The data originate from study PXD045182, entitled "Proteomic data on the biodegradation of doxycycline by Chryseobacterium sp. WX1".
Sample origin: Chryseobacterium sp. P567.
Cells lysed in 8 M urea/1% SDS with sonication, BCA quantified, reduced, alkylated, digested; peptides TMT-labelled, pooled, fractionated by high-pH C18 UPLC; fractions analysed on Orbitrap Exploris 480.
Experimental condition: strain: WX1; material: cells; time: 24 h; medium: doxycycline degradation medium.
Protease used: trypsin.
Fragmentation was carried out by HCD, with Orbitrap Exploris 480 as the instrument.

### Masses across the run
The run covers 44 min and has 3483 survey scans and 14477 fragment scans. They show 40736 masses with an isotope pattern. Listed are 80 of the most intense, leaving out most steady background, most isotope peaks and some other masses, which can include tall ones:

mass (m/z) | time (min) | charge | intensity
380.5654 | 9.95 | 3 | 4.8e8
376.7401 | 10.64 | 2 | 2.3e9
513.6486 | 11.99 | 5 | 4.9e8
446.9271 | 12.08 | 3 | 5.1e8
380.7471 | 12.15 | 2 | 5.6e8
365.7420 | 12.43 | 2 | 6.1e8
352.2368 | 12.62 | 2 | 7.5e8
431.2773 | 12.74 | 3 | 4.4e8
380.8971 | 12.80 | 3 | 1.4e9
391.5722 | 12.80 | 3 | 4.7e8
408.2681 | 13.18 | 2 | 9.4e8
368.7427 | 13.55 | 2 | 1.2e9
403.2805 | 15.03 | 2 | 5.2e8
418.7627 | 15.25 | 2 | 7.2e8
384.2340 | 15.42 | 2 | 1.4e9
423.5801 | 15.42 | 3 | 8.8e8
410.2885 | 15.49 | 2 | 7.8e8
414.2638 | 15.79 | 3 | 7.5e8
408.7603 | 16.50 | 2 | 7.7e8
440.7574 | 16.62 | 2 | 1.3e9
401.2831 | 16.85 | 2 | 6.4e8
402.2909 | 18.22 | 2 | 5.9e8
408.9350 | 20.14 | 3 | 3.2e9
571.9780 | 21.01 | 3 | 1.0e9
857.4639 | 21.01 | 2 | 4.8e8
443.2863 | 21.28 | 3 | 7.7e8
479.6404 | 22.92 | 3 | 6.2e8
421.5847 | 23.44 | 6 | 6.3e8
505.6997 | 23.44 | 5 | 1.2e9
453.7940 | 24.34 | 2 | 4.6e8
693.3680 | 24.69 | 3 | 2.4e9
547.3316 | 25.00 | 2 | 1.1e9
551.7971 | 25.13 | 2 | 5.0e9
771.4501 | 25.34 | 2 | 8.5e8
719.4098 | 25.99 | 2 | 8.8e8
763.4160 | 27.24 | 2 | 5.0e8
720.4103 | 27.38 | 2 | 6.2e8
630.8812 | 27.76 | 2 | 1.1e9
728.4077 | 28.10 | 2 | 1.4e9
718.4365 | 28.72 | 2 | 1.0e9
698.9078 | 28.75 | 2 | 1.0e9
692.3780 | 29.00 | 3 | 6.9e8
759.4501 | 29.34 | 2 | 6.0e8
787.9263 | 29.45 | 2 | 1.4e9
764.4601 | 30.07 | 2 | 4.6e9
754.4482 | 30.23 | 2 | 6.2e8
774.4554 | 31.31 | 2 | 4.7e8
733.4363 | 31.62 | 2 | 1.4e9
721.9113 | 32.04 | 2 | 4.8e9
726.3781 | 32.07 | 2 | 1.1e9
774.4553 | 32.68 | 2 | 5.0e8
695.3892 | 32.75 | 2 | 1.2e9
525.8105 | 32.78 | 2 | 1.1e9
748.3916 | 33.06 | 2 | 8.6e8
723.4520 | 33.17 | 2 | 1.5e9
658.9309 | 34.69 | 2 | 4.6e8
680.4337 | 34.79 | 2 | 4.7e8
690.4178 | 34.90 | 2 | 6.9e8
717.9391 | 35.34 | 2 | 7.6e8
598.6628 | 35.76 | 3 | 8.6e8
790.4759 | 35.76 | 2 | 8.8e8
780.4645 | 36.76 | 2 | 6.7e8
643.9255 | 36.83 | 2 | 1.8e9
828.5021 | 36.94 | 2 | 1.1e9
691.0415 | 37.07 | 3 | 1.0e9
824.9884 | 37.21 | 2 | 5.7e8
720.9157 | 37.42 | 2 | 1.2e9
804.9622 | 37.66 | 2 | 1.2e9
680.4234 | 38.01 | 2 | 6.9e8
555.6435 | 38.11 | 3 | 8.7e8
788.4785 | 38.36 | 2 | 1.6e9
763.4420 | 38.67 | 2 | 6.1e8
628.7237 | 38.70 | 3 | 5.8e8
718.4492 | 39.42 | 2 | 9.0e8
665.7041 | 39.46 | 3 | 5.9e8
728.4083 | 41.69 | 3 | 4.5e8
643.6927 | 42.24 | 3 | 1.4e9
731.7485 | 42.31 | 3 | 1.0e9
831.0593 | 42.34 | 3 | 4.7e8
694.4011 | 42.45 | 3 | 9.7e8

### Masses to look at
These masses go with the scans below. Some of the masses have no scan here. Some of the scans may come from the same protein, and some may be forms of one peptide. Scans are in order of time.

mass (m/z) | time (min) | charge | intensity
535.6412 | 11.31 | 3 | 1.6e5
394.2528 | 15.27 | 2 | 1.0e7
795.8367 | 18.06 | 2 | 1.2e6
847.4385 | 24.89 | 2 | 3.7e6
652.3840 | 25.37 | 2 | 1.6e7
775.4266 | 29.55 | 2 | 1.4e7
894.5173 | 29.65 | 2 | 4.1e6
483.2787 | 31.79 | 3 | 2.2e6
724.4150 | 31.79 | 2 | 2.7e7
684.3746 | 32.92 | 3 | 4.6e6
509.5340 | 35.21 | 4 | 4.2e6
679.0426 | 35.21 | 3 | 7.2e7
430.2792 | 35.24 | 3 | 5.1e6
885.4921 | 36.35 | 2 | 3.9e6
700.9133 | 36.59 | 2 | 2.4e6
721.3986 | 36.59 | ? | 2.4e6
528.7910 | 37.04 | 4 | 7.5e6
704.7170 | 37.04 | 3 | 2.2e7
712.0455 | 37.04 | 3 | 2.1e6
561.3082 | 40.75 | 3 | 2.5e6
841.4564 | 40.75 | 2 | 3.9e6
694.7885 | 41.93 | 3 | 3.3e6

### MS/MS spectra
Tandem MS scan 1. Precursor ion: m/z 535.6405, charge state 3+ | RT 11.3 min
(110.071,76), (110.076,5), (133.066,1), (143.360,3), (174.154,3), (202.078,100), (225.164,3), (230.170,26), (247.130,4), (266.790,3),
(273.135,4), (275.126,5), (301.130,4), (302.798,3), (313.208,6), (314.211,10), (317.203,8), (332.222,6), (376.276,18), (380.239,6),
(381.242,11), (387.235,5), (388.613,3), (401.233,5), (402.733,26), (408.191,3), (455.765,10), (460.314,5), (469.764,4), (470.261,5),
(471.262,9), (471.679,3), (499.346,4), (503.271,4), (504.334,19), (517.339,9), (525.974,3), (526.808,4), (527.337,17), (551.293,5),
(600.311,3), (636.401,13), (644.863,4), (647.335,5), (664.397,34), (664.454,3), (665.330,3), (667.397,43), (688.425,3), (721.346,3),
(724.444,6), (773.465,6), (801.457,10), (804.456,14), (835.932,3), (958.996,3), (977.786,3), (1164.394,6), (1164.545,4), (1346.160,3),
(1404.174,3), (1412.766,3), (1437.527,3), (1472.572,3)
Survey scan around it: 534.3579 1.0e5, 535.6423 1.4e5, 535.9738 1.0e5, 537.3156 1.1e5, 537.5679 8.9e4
Match: (tmt)-SPLHHHYQK(tmt) - firm, 99%
Source protein: Phospho-N-acetylmuramoyl-pentapeptide-transferase (mraY, A0A411DSF5, Chryseobacterium indologenes)
Annotated peaks:
110.071,immonium H
230.170,cleaved tag
247.130,HH-CO internal
273.135,HY-CO internal
275.126,HH internal
301.130,HY internal
317.203,b1
376.276,y1
401.233,b5 2+
402.733,y4 2+
469.764,b6 2+
471.262,y5 2+
499.346,a3
504.334,y2
527.337,b3
551.293,b7 2+
636.401,a4
644.863,y8 2+
664.397,b4
667.397,y3
773.465,a5
801.457,b5
804.456,y4

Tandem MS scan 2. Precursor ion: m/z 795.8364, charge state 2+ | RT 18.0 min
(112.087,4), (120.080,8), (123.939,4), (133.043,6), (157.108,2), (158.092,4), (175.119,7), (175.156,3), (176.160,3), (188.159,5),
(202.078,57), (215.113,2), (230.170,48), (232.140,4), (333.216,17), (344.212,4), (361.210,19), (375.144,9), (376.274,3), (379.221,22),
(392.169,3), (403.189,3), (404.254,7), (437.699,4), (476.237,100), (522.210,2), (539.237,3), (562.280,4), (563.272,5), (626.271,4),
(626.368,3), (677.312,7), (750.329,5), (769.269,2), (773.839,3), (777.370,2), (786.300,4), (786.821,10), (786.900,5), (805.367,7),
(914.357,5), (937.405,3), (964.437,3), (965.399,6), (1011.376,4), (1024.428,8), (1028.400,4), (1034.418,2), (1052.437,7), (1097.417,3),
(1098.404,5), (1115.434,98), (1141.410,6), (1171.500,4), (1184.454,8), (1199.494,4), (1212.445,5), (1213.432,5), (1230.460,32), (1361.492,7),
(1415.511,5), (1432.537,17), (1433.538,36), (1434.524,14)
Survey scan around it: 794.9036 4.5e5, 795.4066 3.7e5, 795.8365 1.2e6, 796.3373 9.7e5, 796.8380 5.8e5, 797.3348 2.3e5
Match: (tmt)-MN(deam)SNQC(cam)SFC(cam)GR - firm, 99%
Source protein: ATP-dependent Clp protease ATP-binding subunit ClpX (clpX, A0A411DSL8, Chryseobacterium indologenes)
Annotated peaks:
112.087,immonium R-NH3
120.080,immonium F
133.043,immonium C(cam)
157.108,y1-H2O
158.092,y1-NH3
175.119,y1
215.113,y2-NH3
230.170,cleaved tag
232.140,y2
333.216,a1
361.210,b1
375.144,y3-NH3
392.169,y3
476.237,b2
522.210,y4-NH3
539.237,y4
563.272,b3
626.271,y5
677.312,b4
769.269,y6-NH3
777.370,a5
786.300,y6
786.821,precursor-H2O 2+
805.367,b5
914.357,y7
937.405,a6
965.399,b6
1011.376,y8-NH3
1028.400,y8
1034.418,b7-H2O
1052.437,b7
1097.417,y9-H2O
1098.404,y9-NH3
1115.434,y9
1171.500,a8
1199.494,b8
1212.445,y10-H2O
1213.432,y10-NH3
1230.460,y10

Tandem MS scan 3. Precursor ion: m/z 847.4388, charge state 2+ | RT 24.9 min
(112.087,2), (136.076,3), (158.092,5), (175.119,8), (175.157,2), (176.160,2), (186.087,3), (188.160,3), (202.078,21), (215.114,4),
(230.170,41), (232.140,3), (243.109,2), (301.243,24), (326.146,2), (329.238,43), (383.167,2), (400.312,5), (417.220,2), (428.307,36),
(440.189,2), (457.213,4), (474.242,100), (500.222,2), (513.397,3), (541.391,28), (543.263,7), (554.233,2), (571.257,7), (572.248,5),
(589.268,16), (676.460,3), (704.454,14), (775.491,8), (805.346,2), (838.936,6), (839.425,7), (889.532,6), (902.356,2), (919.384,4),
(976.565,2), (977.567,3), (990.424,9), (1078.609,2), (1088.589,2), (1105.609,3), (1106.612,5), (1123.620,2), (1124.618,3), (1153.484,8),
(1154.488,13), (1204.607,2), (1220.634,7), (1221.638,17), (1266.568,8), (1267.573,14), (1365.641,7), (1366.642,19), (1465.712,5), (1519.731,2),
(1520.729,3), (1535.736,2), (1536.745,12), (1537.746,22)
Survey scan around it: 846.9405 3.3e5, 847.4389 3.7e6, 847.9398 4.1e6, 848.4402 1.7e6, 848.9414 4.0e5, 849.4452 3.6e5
Match: (tmt)-VVLYANSEN(deam)GGQGR - firm, 99%
Source protein: Carboxypeptidase Q (EG352_01600, A0AAD1DTS3, Chryseobacterium indologenes)
Annotated peaks:
112.087,immonium R-NH3
136.076,immonium Y
158.092,y1-NH3
175.119,y1
186.087,AN internal
215.114,y2-NH3
230.170,cleaved tag
232.140,y2
243.109,GGQ internal
301.243,a1
329.238,b1
400.312,a2
417.220,y4
428.307,b2
457.213,y5-NH3
474.242,y5
513.397,a3
541.391,b3
589.268,y6
676.460,a4
704.454,b4
775.491,b5
805.346,y8
889.532,b6
902.356,y9-NH3
919.384,y9
976.565,b7
990.424,y10
1088.589,b8-NH3
1105.609,b8
1153.484,y11
1220.634,b9
1266.568,y12
1365.641,y13

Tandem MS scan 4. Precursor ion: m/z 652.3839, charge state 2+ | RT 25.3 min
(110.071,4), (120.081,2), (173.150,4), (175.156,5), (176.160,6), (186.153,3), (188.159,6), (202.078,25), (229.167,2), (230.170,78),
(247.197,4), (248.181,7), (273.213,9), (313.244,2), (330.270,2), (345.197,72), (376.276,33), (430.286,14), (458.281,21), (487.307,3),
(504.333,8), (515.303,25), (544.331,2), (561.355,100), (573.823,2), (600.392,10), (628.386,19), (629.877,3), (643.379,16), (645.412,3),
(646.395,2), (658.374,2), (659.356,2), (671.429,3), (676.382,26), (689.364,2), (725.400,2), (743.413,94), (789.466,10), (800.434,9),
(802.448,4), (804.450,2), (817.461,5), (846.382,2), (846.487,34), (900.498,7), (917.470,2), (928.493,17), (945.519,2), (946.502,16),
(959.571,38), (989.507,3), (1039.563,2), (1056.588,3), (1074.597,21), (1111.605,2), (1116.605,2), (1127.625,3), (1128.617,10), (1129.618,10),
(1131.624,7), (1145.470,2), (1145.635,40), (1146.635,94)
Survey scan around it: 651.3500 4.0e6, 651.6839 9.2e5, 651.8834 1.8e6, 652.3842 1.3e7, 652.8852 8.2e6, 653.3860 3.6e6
Match: (tmt)-DLGLDGQK(tmt) - firm, 99%
Source protein: Phospho-N-acetylmuramoyl-pentapeptide-transferase (mraY, A0A411DSF5, Chryseobacterium indologenes)
Annotated peaks:
230.170,cleaved tag
345.197,b1
376.276,y1
430.286,a2
458.281,b2
487.307,a3
504.333,y2
515.303,b3
544.331,y3-NH3
561.355,y3
600.392,a4
628.386,b4
643.379,precursor-H2O 2+
658.374,y4-H2O
659.356,y4-NH3
676.382,y4
725.400,b5-H2O
743.413,b5
789.466,y5
800.434,b6
846.487,y6
900.498,a7
928.493,b7
959.571,y7

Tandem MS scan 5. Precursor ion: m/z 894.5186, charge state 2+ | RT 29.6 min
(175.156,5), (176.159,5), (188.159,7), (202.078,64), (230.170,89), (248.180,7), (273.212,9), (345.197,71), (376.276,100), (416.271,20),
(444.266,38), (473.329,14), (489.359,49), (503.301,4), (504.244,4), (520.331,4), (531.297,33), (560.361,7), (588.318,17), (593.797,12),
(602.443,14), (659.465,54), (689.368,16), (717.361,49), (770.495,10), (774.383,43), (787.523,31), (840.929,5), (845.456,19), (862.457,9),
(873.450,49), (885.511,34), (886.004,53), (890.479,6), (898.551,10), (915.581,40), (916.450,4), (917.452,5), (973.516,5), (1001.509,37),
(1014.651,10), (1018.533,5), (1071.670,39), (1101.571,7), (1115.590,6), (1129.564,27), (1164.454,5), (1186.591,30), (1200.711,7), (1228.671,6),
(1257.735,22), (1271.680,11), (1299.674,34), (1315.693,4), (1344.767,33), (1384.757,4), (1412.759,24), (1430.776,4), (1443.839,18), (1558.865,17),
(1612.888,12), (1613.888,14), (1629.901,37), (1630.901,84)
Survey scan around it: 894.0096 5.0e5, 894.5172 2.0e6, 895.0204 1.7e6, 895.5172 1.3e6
Match: (tmt)-DVSGEGVQQGLLK(tmt) - firm, 99%
Source protein: ATP-dependent Clp protease ATP-binding subunit ClpX (clpX, A0A411DSL8, Chryseobacterium indologenes)
Annotated peaks:
230.170,cleaved tag
345.197,b1
376.276,y1
416.271,a2
444.266,b2
489.359,y2
503.301,a3
531.297,b3
588.318,b4
602.443,y3
659.465,y4
689.368,a5
717.361,b5
770.495,y5-NH3
774.383,b6
787.523,y5
845.456,a7
873.450,b7
885.511,precursor-H2O 2+
886.004,precursor-NH3 2+
898.551,y6-NH3
915.581,y6
973.516,a8
1001.509,b8
1014.651,y7
1071.670,y8
1101.571,a9
1129.564,b9
1186.591,b10
1200.711,y9
1257.735,y10
1271.680,a11
1299.674,b11
1344.767,y11
1384.757,a12
1412.759,b12
1443.839,y12

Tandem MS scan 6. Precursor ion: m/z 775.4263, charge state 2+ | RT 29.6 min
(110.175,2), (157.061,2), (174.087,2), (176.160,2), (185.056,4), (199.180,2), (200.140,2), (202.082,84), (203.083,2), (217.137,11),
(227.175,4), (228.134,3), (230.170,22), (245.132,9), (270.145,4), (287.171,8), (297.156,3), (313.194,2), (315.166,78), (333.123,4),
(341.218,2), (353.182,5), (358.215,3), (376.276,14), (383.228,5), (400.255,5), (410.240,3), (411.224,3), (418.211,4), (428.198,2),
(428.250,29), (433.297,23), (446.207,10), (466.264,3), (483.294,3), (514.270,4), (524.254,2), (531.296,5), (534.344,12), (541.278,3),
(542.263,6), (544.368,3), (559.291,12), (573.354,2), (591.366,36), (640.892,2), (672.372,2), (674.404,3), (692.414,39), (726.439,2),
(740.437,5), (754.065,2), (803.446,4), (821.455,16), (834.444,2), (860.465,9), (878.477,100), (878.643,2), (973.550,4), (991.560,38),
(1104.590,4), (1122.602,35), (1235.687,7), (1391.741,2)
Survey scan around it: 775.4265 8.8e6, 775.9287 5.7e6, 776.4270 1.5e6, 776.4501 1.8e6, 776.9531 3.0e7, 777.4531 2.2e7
Match: SNIIMIGETGTGK(tmt) - firm, 99%
Source protein: ATP-dependent Clp protease ATP-binding subunit ClpX (clpX, A0A411DSL8, Chryseobacterium indologenes)
Annotated peaks:
174.087,a2
185.056,b2-NH3
199.180,II-CO internal
200.140,NI-CO internal
202.082,b2
203.083,b2 isotope
217.137,IM-CO internal
227.175,II internal
228.134,NI internal
230.170,cleaved tag
245.132,IM internal
287.171,a3
297.156,b3-H2O
315.166,b3
341.218,NII internal
358.215,IIM internal
376.276,y1
400.255,a4
410.240,b4-H2O
411.224,b4-NH3
428.250,b4
433.297,y2
531.296,a5
534.344,y3
541.278,b5-H2O
542.263,b5-NH3
559.291,b5
573.354,y4-H2O
591.366,y4
672.372,b6
674.404,y5-H2O
692.414,y5
803.446,y6-H2O
821.455,y6
860.465,y7-H2O
878.477,y7
973.550,y8-H2O
991.560,y8
1104.590,y9-H2O
1122.602,y9
1235.687,y10

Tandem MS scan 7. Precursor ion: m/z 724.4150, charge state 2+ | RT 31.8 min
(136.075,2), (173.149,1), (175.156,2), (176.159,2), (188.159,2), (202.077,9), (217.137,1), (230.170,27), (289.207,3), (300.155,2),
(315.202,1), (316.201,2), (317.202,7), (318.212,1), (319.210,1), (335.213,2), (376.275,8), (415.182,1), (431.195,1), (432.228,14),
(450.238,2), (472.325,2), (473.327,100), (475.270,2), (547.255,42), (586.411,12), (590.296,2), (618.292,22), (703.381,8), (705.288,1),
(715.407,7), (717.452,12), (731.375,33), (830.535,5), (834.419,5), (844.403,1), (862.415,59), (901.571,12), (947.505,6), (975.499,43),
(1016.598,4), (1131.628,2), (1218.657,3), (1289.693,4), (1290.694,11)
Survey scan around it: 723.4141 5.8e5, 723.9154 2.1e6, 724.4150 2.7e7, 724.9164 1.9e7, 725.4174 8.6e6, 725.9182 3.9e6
Match: (tmt)-SDDAIMIPK(tmt) - firm, 99%
Source protein: Glycerol-3-phosphate dehydrogenase/oxidase (EU348_12305, A0A411DNH3, Chryseobacterium indologenes)
Annotated peaks:
230.170,cleaved tag
289.207,a1
300.155,DAI internal
317.202,b1
376.275,y1
415.182,DDAI internal
431.195,DAIM internal
432.228,b2
473.327,y2
547.255,b3
586.411,y3
590.296,a4
618.292,b4
703.381,a5
715.407,precursor-H2O 2+
717.452,y4
731.375,b5
830.535,y5
834.419,a6
844.403,b6-H2O
862.415,b6
901.571,y6
947.505,a7
975.499,b7
1016.598,y7
1131.628,y8

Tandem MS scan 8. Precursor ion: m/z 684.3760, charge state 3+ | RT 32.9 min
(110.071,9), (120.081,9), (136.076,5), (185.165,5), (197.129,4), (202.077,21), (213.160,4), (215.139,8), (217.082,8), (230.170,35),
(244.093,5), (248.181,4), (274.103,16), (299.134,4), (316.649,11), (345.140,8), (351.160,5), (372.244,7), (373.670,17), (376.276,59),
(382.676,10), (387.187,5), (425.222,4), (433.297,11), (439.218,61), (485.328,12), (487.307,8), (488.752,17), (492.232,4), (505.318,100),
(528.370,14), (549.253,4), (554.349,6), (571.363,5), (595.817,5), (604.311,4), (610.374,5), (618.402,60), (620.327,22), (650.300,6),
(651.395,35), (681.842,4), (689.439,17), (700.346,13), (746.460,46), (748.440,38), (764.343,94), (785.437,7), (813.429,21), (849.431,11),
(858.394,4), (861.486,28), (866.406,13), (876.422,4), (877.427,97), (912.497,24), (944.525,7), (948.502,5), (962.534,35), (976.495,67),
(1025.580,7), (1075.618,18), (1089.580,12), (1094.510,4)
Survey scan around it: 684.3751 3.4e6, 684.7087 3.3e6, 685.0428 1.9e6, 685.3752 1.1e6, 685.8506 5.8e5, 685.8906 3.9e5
Match: (tmt)-M(ox)DGTNLVITDGAIEK(tmt) - firm, 99%
Source protein: ATP-dependent Clp protease ATP-binding subunit ClpX (clpX, A0A411DSL8, Chryseobacterium indologenes)
Annotated peaks:
185.165,LV-CO internal
197.129,IT-H2O internal
213.160,LV internal
215.139,IT internal
217.082,TD internal
230.170,cleaved tag
244.093,DGA internal
274.103,DGT internal
345.140,TDGA internal
376.276,y1
387.187,ITDG internal
487.307,y2-H2O
492.232,b2
505.318,y2
549.253,b3
618.402,y3
650.300,b4
689.439,y4
700.346,b5-CH4SO
746.460,y5
764.343,b5
813.429,b6-CH4SO
849.431,a6
861.486,y6
877.427,b6
912.497,b7-CH4SO
944.525,y7-H2O
948.502,a7
962.534,y7
976.495,b7
1025.580,b8-CH4SO
1075.618,y8
1089.580,b8

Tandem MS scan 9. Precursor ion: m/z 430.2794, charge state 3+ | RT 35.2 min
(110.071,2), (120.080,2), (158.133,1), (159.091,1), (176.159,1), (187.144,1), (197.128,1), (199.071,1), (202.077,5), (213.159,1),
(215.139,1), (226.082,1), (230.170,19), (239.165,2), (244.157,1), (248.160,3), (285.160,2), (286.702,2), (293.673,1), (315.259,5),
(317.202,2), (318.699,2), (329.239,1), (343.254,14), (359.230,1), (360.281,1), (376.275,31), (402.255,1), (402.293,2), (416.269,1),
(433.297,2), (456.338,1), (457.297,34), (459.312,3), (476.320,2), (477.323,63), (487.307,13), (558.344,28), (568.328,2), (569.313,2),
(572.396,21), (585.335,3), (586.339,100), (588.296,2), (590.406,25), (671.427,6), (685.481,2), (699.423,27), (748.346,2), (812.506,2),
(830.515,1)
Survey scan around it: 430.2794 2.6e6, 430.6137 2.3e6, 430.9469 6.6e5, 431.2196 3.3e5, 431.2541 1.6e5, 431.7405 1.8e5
Match: (tmt)-NLELLTK(tmt) - tentative, 40%; alternatively (tmt)-NLEILTK(tmt) - tentative, 40%; alternatively something else - speculative, 20%
Mass alone cannot separate the I and L versions.
Source protein: Decaprenyl-phosphate phosphoribosyltransferase (QX233_16050, A0AAJ1VK72, Chryseobacterium gambrini), if the peptide is right
Annotated peaks for the first candidate:
187.144,LT-CO internal
197.128,LT-H2O internal
215.139,LT internal
230.170,cleaved tag
239.165,y2 2+
286.702,y3-H2O 2+
376.275,y1
457.297,b2
459.312,y2-H2O
477.323,y2
558.344,a3
568.328,b3-H2O
569.313,b3-NH3
572.396,y3-H2O
586.339,b3
590.406,y3
671.427,a4
685.481,y4-H2O
699.423,b4
812.506,b5

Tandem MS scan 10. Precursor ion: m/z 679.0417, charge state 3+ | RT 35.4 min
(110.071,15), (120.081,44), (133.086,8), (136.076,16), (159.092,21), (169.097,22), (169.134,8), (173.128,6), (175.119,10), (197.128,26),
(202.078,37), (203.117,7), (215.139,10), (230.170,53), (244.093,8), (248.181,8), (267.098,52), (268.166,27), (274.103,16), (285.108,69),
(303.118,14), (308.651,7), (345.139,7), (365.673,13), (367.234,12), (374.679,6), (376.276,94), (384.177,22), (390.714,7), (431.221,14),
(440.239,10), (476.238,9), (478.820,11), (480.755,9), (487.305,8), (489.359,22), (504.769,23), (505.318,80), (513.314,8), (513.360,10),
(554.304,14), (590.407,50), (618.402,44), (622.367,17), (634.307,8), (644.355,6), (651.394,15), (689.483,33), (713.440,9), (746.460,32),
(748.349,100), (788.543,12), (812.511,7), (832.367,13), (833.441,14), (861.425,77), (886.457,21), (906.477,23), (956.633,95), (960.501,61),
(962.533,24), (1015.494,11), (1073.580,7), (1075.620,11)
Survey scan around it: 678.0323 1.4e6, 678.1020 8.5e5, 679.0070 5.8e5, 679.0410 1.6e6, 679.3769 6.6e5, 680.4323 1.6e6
Compared with scan 8, this peptide measures about 16.00 Da lighter. The peaks in common include scan 8's y1, y2, y3, y5, y7 and y8. Moved by the same mass: that scan's b2 to 476.238, b4 to 634.307, b5 to 748.349, b7 to 960.501, b8 to 1073.580.
Match: (tmt)-MDGTNLVITDGAIEK(tmt) - firm, 99%
Source protein: ATP-dependent Clp protease ATP-binding subunit ClpX (clpX, A0A411DSL8, Chryseobacterium indologenes)
Annotated peaks:
230.170,cleaved tag
244.093,DGA internal
274.103,DGT internal
345.139,TDGA internal
376.276,y1
476.238,b2
487.305,y2-H2O
505.318,y2
618.402,y3
634.307,b4
746.460,y5
748.349,b5
960.501,b7
962.533,y7
1073.580,b8
1075.620,y8

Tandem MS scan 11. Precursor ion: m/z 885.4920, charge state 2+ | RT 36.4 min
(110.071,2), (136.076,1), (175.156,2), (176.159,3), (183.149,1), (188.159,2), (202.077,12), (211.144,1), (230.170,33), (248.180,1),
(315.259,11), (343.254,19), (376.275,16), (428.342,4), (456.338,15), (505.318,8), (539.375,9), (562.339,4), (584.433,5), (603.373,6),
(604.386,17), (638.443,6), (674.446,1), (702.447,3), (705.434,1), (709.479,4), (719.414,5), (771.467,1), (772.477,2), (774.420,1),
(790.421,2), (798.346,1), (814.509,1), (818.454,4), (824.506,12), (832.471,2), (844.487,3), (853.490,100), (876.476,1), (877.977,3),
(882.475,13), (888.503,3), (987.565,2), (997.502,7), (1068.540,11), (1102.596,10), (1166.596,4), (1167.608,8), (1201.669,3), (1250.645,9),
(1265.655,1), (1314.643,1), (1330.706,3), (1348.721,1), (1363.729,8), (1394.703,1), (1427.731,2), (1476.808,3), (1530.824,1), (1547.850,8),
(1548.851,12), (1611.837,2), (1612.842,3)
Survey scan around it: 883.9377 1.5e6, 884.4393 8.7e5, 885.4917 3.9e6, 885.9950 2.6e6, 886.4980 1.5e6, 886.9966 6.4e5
Match: (tmt)-LLM(ox)VADYDVEK(tmt) - firm, 99%
Source protein: ATP-dependent Clp protease ATP-binding subunit ClpX (clpX, A0A411DSL8, Chryseobacterium indologenes)
Annotated peaks:
136.076,immonium Y
230.170,cleaved tag
315.259,a1
343.254,b1
376.275,y1
428.342,a2
456.338,b2
505.318,y2
539.375,b3-CH4SO
603.373,b3
604.386,y3
638.443,b4-CH4SO
674.446,a4
702.447,b4
709.479,b5-CH4SO
719.414,y4
824.506,b6-CH4SO
853.490,precursor-CH4SO 2+
876.476,precursor-H2O 2+
882.475,y5
888.503,b6
987.565,b7-CH4SO
997.502,y6
1068.540,y7
1102.596,b8-CH4SO
1166.596,b8
1167.608,y8
1201.669,b9-CH4SO
1250.645,y9-CH4SO
1265.655,b9
1314.643,y9
1330.706,b10-CH4SO
1363.729,y10-CH4SO
1394.703,b10
1427.731,y10

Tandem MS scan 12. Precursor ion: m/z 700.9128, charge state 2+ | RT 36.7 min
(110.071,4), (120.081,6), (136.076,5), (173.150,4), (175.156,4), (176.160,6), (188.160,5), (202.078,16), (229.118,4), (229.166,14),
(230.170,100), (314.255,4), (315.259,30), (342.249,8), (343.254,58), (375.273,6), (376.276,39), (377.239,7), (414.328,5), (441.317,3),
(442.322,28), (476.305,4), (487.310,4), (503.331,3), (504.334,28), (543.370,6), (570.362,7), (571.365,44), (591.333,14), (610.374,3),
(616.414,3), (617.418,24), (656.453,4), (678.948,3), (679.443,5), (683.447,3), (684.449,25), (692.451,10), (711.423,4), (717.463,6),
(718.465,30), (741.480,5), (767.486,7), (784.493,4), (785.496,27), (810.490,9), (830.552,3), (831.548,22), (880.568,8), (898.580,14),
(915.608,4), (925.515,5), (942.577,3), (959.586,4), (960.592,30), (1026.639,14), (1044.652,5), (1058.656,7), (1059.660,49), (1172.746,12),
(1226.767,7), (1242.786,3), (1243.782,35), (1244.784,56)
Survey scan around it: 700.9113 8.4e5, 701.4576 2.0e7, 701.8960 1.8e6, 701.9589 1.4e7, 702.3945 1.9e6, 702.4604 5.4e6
Match: (tmt)-FVN(deam)VTSFK(tmt) - good, 85%; alternatively something else - speculative, 15%
Source protein: Epoxide hydrolase (EU348_21890, A0A411DTJ2, Chryseobacterium indologenes)
Annotated peaks:
120.081,immonium F
230.170,cleaved tag
376.276,y1
377.239,b1
476.305,b2
591.333,b3
610.374,y3
711.423,y4
810.490,y5
925.515,y6

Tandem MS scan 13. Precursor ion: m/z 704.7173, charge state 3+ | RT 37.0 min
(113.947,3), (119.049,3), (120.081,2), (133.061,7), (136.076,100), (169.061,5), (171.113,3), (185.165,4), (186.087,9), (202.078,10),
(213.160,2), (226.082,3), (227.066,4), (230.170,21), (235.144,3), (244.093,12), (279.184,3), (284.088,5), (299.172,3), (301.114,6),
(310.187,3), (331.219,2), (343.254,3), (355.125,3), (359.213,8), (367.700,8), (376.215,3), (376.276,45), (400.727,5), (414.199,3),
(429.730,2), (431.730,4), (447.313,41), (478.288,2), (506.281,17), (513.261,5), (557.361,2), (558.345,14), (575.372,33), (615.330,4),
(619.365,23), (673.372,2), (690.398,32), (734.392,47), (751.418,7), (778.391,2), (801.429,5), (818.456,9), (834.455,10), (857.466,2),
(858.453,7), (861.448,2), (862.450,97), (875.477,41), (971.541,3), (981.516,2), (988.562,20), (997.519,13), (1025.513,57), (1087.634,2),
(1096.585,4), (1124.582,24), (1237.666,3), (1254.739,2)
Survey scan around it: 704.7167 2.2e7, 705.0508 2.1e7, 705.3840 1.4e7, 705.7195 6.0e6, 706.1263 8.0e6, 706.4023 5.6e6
Match: (tmt)-EFLDQYVIGQDQAK(tmt) - firm, 99%
Source protein: ATP-dependent Clp protease ATP-binding subunit ClpX (clpX, A0A411DSL8, Chryseobacterium indologenes)
Annotated peaks:
120.081,immonium F
136.076,immonium Y
171.113,IG internal
185.165,VI-CO internal
186.087,GQ internal
213.160,VI internal
230.170,cleaved tag
244.093,DQ internal
299.172,IGQ internal
301.114,GQD internal
331.219,a1
359.213,b1
376.276,y1
400.727,y5-H2O 2+
414.199,IGQD internal
429.730,y6-NH3 2+
447.313,y2
478.288,a2
506.281,b2
557.361,y3-H2O
558.345,y3-NH3
575.372,y3
619.365,b3
673.372,y4-NH3
690.398,y4
734.392,b4
801.429,y5-NH3
818.456,y5
834.455,a5
857.466,y6-H2O
858.453,y6-NH3
862.450,b5
875.477,y6
971.541,y7-NH3
988.562,y7
997.519,a6
1025.513,b6
1087.634,y8
1096.585,a7
1124.582,b7
1237.666,b8

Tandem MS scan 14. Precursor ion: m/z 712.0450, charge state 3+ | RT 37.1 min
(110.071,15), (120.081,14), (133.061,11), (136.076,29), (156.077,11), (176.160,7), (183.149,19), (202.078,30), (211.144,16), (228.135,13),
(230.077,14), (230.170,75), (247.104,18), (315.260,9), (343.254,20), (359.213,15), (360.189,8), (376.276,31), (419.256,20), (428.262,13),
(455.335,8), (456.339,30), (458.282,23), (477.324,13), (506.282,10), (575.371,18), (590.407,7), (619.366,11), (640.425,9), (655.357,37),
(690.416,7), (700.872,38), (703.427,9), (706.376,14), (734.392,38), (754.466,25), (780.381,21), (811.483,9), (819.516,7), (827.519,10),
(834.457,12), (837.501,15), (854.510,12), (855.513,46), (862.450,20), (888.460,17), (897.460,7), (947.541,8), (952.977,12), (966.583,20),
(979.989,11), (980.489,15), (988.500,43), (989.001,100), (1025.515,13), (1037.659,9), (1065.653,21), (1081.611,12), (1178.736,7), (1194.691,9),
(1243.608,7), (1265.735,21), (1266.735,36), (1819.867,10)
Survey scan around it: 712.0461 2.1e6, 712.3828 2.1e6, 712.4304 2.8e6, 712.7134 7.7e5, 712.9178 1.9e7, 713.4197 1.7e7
Compared with scan 13, this peptide measures about 21.98 Da heavier. The peaks in common include that scan's b1, b2, b3, b4, b5, b6, y1 and y3. Shifted by that mass: that scan's y6 to 897.460.
Match: (tmt)-EFLDQYVIGQDQAK(tmt) + a sodium ion in place of a proton (+21.982 Da) (site open) - good, 90%
Source protein: ATP-dependent Clp protease ATP-binding subunit ClpX (clpX, A0A411DSL8, Chryseobacterium indologenes)
Annotated peaks:
120.081,immonium F
136.076,immonium Y
230.170,cleaved tag
359.213,b1
376.276,y1
506.282,b2
575.371,y3
619.366,b3
700.872,y10 2+
706.376,precursor-NH3 3+
734.392,b4
834.457,a5
862.450,b5
888.460,y13 2+
897.460,y6
1025.515,b6

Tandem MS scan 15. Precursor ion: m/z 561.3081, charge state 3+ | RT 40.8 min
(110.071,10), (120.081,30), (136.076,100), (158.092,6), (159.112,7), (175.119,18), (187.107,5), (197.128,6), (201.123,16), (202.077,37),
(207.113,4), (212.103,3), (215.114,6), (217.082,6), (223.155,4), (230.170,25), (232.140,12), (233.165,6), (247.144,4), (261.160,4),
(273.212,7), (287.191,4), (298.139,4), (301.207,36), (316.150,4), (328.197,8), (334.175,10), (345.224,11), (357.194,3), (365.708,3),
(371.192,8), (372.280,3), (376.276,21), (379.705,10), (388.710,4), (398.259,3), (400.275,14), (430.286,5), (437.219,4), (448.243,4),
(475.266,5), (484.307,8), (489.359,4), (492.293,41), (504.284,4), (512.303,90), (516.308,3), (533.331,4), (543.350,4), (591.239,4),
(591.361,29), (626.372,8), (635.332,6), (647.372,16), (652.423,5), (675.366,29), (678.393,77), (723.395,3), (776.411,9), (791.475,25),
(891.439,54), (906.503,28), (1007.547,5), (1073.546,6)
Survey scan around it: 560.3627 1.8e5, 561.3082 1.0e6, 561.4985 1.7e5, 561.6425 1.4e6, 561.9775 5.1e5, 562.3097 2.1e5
Match: (tmt)-APNYTDISVFLGR - firm, 99%
Source protein: YaiO family outer membrane beta-barrel protein (yaiO, A0A411DL75, Chryseobacterium indologenes)
Annotated peaks:
120.081,immonium F
136.076,immonium Y
158.092,y1-NH3
159.112,SV-CO internal
175.119,y1
187.107,SV internal
201.123,IS internal
212.103,PN internal
215.114,y2-NH3
217.082,TD internal
230.170,cleaved tag
232.140,y2
233.165,FL-CO internal
247.144,VF internal
261.160,FL internal
273.212,a1
298.139,DIS-H2O internal
301.207,b1
316.150,DIS internal
328.197,y3-NH3
334.175,SVF internal
345.224,y3
398.259,b2
475.266,y4-NH3
484.307,a3
492.293,y4
504.284,y9 2+
512.303,b3
591.239,PNYTD internal
591.361,y5
647.372,a4
675.366,b4
678.393,y6
776.411,b5
791.475,y7
891.439,b6
906.503,y8
1007.547,y9
1073.546,b8-H2O

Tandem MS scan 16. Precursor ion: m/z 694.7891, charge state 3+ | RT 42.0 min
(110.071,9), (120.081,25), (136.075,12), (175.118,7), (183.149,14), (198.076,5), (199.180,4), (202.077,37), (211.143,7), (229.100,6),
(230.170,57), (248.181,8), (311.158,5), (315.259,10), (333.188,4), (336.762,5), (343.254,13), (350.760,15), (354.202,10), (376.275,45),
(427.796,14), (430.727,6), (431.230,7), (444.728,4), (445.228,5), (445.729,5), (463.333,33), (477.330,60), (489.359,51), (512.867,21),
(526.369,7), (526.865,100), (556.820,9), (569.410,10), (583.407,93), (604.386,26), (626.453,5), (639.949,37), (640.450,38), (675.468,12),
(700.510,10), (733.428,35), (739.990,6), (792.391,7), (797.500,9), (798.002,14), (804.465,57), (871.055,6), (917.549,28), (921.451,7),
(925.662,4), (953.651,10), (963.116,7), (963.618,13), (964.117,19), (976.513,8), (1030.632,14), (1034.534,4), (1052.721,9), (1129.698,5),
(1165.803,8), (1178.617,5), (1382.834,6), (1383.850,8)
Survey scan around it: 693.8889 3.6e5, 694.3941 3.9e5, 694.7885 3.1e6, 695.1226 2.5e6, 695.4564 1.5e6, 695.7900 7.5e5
Match: (tmt)-IK(tmt)PGVVLLAEDLK(tmt) - firm, 99%
Source protein: Cupin domain-containing protein (EU348_17880, A0A411DU64, Chryseobacterium indologenes)
Annotated peaks:
230.170,cleaved tag
315.259,a1
343.254,b1
350.760,b2 2+
376.275,y1
427.796,b4 2+
477.330,b5 2+
489.359,y2
526.865,b6 2+
583.407,b7 2+
604.386,y3
639.949,b8 2+
640.450,b8 2+ isotope
675.468,b9 2+
700.510,b2
733.428,y4
739.990,b10 2+
797.500,b11 2+
798.002,b11 2+ isotope
804.465,y5
917.549,y6
925.662,a5
953.651,b5
1030.632,y7
1052.721,b6
1129.698,y8
1165.803,b7
1382.834,y11
1383.850,y11 isotope

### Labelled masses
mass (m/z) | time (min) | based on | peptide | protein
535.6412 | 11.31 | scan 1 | (tmt)-SPLHHHYQK(tmt) | mraY
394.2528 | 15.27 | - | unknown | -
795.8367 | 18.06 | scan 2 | (tmt)-MN(deam)SNQC(cam)SFC(cam)GR | clpX
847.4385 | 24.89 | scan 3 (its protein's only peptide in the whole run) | (tmt)-VVLYANSEN(deam)GGQGR | Carboxypeptidase Q (A0AAD1DTS3) (rests on one peptide)
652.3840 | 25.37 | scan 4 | (tmt)-DLGLDGQK(tmt) | mraY
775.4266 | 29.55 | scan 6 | SNIIMIGETGTGK(tmt) | clpX
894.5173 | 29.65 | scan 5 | (tmt)-DVSGEGVQQGLLK(tmt) | clpX
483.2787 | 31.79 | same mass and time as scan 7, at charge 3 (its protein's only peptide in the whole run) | (tmt)-SDDAIMIPK(tmt) | Glycerol-3-phosphate dehydrogenase/oxidase (A0A411DNH3) (rests on one peptide)
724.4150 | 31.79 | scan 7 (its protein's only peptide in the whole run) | (tmt)-SDDAIMIPK(tmt) | Glycerol-3-phosphate dehydrogenase/oxidase (A0A411DNH3) (rests on one peptide)
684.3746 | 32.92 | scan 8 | (tmt)-M(ox)DGTNLVITDGAIEK(tmt) | clpX
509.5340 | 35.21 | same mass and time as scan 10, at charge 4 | (tmt)-MDGTNLVITDGAIEK(tmt) | clpX
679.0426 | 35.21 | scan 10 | (tmt)-MDGTNLVITDGAIEK(tmt) | clpX
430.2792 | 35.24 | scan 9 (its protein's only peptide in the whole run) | (tmt)-NLELLTK(tmt) (only a guess) | Decaprenyl-phosphate phosphoribosyltransferase (A0AAJ1VK72), if the peptide is right (rests on one peptide)
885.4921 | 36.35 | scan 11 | (tmt)-LLM(ox)VADYDVEK(tmt) | clpX
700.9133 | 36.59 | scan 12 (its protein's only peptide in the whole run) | (tmt)-FVN(deam)VTSFK(tmt) | Epoxide hydrolase (A0A411DTJ2) (rests on one peptide)
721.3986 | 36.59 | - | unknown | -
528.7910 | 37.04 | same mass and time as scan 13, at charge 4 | (tmt)-EFLDQYVIGQDQAK(tmt) | clpX
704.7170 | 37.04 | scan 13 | (tmt)-EFLDQYVIGQDQAK(tmt) | clpX
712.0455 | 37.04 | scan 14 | (tmt)-EFLDQYVIGQDQAK(tmt) with a sodium ion in place of a proton (+21.982 Da); the site is not settled | clpX
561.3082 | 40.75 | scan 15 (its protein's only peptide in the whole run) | (tmt)-APNYTDISVFLGR | yaiO (rests on one peptide)
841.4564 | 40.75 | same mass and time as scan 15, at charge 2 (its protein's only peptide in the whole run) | (tmt)-APNYTDISVFLGR | yaiO (rests on one peptide)
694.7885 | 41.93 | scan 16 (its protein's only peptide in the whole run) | (tmt)-IK(tmt)PGVVLLAEDLK(tmt) | Cupin domain-containing protein (A0A411DU64) (rests on one peptide)

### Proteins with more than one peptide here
- Scans 1 and 4: 2 peptides of Phospho-N-acetylmuramoyl-pentapeptide-transferase (mraY, A0A411DSF5, Chryseobacterium indologenes). These scans cover residues 62-69 and 375-383 of its 413 residues.
- Scans 2, 5, 6, 8, 10, 11, 13 and 14: 6 peptides of ATP-dependent Clp protease ATP-binding subunit ClpX (clpX, A0A411DSL8, Chryseobacterium indologenes). These scans cover residues 1-11, 65-78, 107-119, 159-169, 195-207 and 334-348 of its 395 residues.